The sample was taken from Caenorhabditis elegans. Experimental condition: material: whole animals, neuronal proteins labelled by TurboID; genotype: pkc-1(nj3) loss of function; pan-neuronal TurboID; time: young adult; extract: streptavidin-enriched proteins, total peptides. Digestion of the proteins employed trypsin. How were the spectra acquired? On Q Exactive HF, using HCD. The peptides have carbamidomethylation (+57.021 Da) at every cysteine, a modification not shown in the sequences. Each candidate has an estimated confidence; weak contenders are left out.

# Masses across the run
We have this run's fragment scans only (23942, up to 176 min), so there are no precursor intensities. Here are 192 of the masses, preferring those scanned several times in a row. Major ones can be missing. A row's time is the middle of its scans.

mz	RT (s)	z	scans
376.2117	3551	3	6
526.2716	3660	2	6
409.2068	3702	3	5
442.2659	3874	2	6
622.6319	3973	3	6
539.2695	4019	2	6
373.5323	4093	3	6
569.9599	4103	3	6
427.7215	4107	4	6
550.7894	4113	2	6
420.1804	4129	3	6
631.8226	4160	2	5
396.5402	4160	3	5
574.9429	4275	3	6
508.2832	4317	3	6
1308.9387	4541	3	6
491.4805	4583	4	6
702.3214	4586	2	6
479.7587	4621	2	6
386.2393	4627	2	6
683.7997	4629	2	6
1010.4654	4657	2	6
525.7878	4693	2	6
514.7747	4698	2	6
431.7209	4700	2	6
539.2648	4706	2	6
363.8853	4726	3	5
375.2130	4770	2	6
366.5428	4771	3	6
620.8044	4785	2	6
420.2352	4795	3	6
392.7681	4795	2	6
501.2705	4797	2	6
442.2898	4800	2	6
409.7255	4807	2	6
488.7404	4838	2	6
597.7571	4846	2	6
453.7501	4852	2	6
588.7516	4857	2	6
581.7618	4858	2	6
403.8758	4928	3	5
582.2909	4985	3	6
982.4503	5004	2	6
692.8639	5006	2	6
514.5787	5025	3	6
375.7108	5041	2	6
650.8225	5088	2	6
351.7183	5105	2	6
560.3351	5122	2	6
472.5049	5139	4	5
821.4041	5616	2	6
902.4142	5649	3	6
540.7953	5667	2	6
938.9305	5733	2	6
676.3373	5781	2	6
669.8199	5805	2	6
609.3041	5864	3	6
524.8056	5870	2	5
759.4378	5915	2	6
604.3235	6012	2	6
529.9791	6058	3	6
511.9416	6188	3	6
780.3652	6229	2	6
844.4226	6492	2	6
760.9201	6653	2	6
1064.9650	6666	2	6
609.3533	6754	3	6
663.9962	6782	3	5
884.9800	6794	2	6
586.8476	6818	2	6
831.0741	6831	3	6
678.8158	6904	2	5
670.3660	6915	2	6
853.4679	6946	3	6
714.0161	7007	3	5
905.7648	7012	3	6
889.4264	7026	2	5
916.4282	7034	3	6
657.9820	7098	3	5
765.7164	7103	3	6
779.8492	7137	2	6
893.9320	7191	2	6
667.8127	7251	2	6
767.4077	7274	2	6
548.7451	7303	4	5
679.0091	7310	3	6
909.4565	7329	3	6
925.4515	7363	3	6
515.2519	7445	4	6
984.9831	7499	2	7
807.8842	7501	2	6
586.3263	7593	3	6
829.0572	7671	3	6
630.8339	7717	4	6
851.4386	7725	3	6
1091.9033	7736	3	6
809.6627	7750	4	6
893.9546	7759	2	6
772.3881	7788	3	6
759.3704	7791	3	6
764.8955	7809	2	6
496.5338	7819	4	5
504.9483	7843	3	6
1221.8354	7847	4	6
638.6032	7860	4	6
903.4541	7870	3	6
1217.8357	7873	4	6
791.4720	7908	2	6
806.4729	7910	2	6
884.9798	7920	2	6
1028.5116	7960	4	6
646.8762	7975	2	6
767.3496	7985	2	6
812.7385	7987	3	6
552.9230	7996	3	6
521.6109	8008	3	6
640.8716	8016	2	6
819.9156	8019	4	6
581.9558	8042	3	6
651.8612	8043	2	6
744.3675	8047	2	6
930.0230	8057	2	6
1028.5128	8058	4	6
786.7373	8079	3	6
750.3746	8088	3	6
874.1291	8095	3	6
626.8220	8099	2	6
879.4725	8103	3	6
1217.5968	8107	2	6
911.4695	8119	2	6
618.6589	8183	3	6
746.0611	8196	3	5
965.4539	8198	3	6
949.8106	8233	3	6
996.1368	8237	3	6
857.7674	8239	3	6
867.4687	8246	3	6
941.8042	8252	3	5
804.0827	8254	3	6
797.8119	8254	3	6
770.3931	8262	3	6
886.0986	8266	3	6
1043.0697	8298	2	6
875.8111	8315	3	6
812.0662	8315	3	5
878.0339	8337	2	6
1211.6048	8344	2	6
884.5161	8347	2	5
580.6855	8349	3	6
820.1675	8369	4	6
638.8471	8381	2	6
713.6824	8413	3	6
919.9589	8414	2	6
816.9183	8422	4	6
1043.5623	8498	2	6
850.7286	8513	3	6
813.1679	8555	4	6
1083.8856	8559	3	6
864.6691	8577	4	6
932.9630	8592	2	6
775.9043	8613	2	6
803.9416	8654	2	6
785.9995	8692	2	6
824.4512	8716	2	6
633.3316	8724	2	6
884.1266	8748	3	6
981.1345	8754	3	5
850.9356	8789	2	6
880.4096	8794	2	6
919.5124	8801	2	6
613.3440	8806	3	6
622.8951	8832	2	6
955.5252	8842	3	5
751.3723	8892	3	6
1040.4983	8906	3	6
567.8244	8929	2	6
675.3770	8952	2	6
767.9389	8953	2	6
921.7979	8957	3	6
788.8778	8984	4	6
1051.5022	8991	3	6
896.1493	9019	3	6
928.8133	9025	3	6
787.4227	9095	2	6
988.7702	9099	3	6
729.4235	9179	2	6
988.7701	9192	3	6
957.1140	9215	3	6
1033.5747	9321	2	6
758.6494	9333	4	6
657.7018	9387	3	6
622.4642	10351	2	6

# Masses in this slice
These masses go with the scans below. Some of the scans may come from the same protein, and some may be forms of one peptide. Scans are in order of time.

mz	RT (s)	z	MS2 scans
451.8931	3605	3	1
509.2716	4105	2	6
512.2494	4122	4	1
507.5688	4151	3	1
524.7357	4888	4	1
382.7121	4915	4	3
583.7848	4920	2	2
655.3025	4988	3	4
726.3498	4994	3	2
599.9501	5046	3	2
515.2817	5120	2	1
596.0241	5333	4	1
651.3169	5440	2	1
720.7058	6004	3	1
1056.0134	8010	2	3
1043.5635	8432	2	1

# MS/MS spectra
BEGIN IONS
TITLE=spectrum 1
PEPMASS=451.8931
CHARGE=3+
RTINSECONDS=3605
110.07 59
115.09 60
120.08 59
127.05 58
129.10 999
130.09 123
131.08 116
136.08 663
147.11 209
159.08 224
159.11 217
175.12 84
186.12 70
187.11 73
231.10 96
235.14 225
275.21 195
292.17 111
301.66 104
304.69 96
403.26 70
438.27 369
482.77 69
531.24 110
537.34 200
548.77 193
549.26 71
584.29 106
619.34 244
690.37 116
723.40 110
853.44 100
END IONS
Candidates, best first: {"VSAAGDYASEAGKK": 0.99}
Ion assignments:
129.10  y1-H2O
130.09  y1-NH3
131.08  internal SA-CO
136.08  imm(Y)
147.11  y1
159.08  internal SA
159.11  a2
186.12  internal GK
187.11  b2
275.21  y2
301.66  y6-NH3++
403.26  y4
548.77  y11++
584.29  y12++
619.34  y6
690.37  y7
853.44  y8

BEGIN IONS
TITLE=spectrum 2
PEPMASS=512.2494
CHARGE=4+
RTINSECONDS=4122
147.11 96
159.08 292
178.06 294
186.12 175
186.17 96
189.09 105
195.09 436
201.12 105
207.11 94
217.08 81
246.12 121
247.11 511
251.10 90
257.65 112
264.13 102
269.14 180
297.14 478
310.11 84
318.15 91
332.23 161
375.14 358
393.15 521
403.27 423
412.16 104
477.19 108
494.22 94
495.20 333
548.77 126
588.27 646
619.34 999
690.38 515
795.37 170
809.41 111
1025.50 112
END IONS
Against scan 1, the neutral mass is about 692.31 Da heavier. Shared peaks include that scan's y1, y4, y6, y7 and y11++.
Candidates, best first: {"QYASDKVSAAGDYASEAGKK": 0.90}
Ion assignments:
147.11  y1
257.65  y5-H2O++
264.13  a2
332.23  y3
403.27  y4
548.77  y11++
588.27  b12-H2O++
619.34  y6
690.38  y7
1025.50  y10

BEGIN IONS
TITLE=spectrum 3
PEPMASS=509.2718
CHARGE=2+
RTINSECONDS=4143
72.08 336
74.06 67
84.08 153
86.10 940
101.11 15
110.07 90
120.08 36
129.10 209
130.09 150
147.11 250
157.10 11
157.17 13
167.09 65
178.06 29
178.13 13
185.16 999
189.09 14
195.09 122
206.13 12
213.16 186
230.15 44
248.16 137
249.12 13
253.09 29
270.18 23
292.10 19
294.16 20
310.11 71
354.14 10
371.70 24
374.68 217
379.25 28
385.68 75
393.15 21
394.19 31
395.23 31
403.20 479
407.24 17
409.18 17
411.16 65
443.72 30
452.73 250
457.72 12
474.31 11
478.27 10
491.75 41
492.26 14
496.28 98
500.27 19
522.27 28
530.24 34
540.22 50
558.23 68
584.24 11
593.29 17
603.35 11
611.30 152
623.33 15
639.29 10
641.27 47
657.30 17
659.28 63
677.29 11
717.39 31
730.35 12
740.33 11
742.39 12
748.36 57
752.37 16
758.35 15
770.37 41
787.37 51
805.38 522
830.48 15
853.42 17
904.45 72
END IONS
Candidates, best first: no confident match

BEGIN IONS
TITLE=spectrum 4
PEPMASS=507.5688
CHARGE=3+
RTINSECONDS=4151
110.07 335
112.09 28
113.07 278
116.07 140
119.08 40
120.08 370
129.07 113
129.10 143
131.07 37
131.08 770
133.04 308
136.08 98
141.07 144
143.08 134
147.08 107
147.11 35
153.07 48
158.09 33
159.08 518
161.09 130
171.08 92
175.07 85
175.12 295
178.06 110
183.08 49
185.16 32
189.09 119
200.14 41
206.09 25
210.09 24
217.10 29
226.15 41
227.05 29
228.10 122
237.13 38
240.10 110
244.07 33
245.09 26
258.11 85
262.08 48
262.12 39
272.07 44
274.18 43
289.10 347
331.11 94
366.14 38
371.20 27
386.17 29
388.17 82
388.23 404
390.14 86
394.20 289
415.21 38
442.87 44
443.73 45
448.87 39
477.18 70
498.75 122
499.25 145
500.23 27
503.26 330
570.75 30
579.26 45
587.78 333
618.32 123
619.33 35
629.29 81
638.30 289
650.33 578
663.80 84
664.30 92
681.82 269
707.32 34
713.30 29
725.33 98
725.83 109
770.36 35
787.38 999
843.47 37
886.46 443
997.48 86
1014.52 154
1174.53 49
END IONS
Candidates, best first: {"ASSTCQVHFDNVR": 0.99}
Ion assignments:
110.07  imm(H)
112.09  imm(R-NH3)
120.08  imm(F)
131.08  a2
133.04  imm(C(cam))
141.07  b2-H2O
147.08  internal SS-CO
158.09  y1-NH3
159.08  b2
161.09  internal ST-CO
171.08  internal ST-H2O
175.07  internal SS
175.12  y1
189.09  internal ST
228.10  b3-H2O
237.13  internal VH
244.07  internal TC-H2O
262.08  internal TC
274.18  y2
289.10  internal CQ
371.20  y3-NH3
388.17  internal CQV
388.23  y3
390.14  internal TCQ
394.20  y6++
443.73  y7++
477.18  internal STCQ
498.75  y8-H2O++
499.25  y8-NH3++
503.26  y4
579.26  y9-NH3++
587.78  y9++
629.29  y10-H2O++
638.30  y10++
650.33  y5
681.82  y11++
725.33  y12++
725.83  y12++ isotope
770.36  y6-NH3
787.38  y6
886.46  y7
997.48  y8-NH3
1014.52  y8

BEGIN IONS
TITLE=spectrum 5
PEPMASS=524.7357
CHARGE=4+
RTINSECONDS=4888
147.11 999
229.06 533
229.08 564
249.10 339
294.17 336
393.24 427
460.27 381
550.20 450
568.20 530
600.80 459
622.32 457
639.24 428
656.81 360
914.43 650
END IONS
Candidates, best first: {"EHGEDAQESAKEYFEQAK": 0.90}
Ion assignments:
147.11  y1
249.10  b2-H2O
550.20  b5-H2O
568.20  b5
600.80  y10++
622.32  y5
639.24  b6
656.81  y11-NH3++
914.43  y7

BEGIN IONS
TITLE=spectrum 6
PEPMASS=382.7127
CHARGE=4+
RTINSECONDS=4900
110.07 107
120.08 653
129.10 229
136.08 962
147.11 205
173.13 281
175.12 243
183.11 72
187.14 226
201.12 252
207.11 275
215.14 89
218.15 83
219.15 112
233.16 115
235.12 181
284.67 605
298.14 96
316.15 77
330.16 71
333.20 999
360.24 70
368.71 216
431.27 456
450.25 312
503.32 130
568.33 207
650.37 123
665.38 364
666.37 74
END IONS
Candidates, best first: {"VTLDSLYAPHAGKR": 0.99}
Ion assignments:
110.07  imm(H)
136.08  imm(Y)
173.13  a2
175.12  y1
183.11  b2-H2O
187.14  internal TL-CO
201.12  b2
215.14  internal TL
235.12  internal PH
284.67  y5++
298.14  internal LDS-H2O
316.15  internal LDS
333.20  y6++
360.24  y3
368.71  y7++
431.27  y4
450.25  y8++
568.33  y5
665.38  y6

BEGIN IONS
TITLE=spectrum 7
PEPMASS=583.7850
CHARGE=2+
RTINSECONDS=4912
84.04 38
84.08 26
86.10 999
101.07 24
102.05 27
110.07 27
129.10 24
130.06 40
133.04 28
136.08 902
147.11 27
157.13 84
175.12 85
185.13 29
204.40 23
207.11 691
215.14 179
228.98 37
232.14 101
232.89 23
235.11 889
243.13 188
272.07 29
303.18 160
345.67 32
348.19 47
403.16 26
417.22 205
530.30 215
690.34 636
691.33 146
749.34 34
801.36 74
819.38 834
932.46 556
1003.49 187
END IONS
Candidates, best first: {"YAIECLNAGR": 0.99}
Ion assignments:
84.04  imm(E-H2O)
86.10  imm(L/I)
102.05  imm(E)
133.04  imm(C(cam))
136.08  imm(Y)
157.13  internal AI-CO
175.12  y1
185.13  internal AI
207.11  a2
215.14  internal IE-CO
232.14  y2
235.11  b2
243.13  internal IE
303.18  y3
345.67  y6++
348.19  b3
403.16  internal IEC
417.22  y4
530.30  y5
690.34  y6
801.36  y7-H2O
819.38  y7
932.46  y8
1003.49  y9

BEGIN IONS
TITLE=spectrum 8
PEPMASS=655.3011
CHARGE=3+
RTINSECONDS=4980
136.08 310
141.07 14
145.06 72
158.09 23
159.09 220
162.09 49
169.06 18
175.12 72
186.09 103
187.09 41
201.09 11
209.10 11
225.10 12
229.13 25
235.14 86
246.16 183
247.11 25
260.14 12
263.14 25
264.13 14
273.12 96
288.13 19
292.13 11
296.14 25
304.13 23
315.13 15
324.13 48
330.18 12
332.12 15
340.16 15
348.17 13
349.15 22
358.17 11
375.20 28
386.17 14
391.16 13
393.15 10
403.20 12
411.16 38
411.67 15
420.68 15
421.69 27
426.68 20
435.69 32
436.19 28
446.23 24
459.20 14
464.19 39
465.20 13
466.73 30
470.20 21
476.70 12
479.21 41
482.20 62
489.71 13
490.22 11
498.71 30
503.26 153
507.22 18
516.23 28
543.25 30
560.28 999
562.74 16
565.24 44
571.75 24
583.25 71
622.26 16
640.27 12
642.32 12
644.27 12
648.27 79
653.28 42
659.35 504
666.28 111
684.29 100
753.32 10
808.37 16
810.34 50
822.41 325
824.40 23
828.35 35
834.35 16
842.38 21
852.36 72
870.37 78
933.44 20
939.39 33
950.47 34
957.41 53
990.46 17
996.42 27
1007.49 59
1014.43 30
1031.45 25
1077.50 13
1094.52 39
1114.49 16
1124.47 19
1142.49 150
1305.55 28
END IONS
Candidates, best first: unassigned

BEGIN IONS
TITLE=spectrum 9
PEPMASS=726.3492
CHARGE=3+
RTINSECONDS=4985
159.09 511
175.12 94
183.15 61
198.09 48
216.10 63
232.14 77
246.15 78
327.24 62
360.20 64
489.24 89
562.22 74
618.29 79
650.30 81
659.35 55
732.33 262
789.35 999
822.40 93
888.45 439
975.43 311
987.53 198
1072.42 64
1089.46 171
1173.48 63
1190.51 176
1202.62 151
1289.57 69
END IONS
Candidates, best first: {"KVVGCSSAVVTNWGNEEQGR": 0.99}
Ion assignments:
159.09  imm(W)
175.12  y1
198.09  internal TN-H2O
216.10  internal TN
232.14  y2
327.24  b3
360.20  y3
489.24  y4
618.29  y5
732.33  y6
789.35  y7
888.45  b9
975.43  y8
987.53  b10
1089.46  y9
1173.48  y10-NH3
1190.51  y10
1202.62  b12
1289.57  y11

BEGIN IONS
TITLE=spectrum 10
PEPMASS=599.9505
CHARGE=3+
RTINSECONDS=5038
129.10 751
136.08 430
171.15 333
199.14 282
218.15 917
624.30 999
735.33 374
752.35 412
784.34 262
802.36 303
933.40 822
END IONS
Candidates, best first: {"KVGDAEDSMIQGAYDAK": 0.90}
Ion assignments:
129.10  y1-H2O
136.08  imm(Y)
218.15  y2
624.30  y6
735.33  y7-NH3
752.35  y7
784.34  b8-H2O
802.36  b8
933.40  b9

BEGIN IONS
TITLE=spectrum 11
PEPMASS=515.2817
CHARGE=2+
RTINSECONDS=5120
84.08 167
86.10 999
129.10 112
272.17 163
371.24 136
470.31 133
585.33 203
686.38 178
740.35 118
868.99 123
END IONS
Candidates, best first: {"ETLTDVVPR": 0.99}
Ion assignments:
86.10  imm(L/I)
272.17  y2
371.24  y3
470.31  y4
585.33  y5
686.38  y6

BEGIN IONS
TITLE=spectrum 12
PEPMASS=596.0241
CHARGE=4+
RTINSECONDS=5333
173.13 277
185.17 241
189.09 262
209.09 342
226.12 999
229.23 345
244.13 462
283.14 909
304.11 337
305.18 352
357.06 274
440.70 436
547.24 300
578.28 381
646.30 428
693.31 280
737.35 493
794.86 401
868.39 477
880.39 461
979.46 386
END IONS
Candidates, best first: {"DKTSDVFDSLKEHGEDASDSAK": 0.90}
Ion assignments:
189.09  internal TS
226.12  b2-H2O
244.13  b2
304.11  internal TSD
305.18  y3
547.24  b5
578.28  y6
646.30  b6
693.31  y7
737.35  y14++
794.86  y15++
868.39  y16++

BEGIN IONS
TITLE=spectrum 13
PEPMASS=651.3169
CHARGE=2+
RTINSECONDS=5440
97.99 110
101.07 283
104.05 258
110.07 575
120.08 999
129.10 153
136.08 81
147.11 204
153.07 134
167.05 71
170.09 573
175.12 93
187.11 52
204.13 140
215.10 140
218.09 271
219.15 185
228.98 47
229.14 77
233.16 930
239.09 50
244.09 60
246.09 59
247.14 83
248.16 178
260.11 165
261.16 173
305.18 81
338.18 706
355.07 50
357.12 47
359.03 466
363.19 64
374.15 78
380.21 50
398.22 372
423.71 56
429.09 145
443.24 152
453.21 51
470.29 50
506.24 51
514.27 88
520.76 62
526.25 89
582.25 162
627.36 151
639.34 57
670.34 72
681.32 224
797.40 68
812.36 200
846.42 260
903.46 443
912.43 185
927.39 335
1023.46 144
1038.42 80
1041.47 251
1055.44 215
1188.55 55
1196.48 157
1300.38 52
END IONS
Candidates, best first: {"LFEDGTIYDTK": 0.99}
Ion assignments:
120.08  imm(F)
129.10  y1-H2O
136.08  imm(Y)
147.11  y1
233.16  a2
248.16  y2
261.16  b2
363.19  y3
526.25  y4
639.34  y5
797.40  y7
912.43  y8
1023.46  y9-H2O
1041.47  y9
1188.55  y10

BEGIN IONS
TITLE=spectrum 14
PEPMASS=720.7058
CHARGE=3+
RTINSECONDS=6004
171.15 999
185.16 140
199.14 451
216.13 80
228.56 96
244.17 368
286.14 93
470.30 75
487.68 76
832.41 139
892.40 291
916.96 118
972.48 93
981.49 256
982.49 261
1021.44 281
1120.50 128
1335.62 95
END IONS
Candidates, best first: {"VVEGLDIVSKVEGN(+0.98)GSSSGTPK": 0.75}
Ion assignments:
171.15  a2
199.14  b2
216.13  internal SK
244.17  y2
286.14  internal VEG
892.40  y10
916.96  y19++
972.48  y20-H2O++
981.49  y20++
1021.44  y11
1120.50  y12
1335.62  y14

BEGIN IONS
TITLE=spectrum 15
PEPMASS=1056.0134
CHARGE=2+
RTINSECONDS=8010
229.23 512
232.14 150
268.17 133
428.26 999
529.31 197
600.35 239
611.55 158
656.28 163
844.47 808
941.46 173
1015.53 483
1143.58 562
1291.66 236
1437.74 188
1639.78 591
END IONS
Candidates, best first: {"VGESVSDFFQGNPFATPVGR": 0.90}
Ion assignments:
232.14  y2
428.26  y4
529.31  y5
600.35  y6
656.28  b7-H2O
844.47  y8
1015.53  y10
1143.58  y11
1437.74  y13
1639.78  y15

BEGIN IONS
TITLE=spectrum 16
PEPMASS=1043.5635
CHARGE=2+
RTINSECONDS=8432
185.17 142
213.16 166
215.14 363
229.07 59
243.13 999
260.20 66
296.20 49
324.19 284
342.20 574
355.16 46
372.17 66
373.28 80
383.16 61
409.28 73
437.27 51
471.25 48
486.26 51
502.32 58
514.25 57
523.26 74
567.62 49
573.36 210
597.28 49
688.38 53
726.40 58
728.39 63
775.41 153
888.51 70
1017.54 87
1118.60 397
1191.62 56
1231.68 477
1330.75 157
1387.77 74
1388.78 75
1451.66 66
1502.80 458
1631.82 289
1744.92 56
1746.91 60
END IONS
Candidates, best first: no confident match

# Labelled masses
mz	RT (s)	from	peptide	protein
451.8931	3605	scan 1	VSAAGDYASEAGKK	lea-1
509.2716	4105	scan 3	unassigned	-
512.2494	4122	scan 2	QYASDKVSAAGDYASEAGKK	lea-1
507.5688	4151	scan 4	ASSTCQVHFDNVR	acdh-1
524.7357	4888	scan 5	EHGEDAQESAKEYFEQAK	lea-1
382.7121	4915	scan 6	VTLDSLYAPHAGKR	vdac-1
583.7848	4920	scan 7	YAIECLNAGR	acdh-1
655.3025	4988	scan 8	unassigned	-
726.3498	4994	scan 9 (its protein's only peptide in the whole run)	KVVGCSSAVVTNWGNEEQGR	rps-12 (rests on one peptide)
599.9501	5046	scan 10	KVGDAEDSMIQGAYDAK	lea-1
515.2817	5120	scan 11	ETLTDVVPR	tmyb-1
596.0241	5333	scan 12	DKTSDVFDSLKEHGEDASDSAK	lea-1
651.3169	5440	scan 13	LFEDGTIYDTK	ttr-24
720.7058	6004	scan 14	VVEGLDIVSKVEGN(+0.98)GSSSGTPK (uncertain)	cyn-7, if the peptide is right
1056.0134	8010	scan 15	VGESVSDFFQGNPFATPVGR	tmyb-1
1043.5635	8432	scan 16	unassigned	-

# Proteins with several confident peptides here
- Scans 1, 2, 5, 10 and 12: 5 peptides of Plant Late Embryo Abundant (LEA) related (lea-1, H2FLL1). These scans cover residues 137-172, 968-989 and 1019-1036 of its 1397 residues.
- Scans 4 and 7: 2 peptides of Short/branched chain specific acyl-CoA dehydrogenase, mitochondrial (acdh-1, H2KZG6). These scans cover residues 248-260 and 276-285 of its 427 residues.
- Scans 11 and 15: 2 peptides of TOM1-like protein 2 (tmyb-1, Q95QX5). These scans cover residues 22-41 and 270-278 of its 437 residues.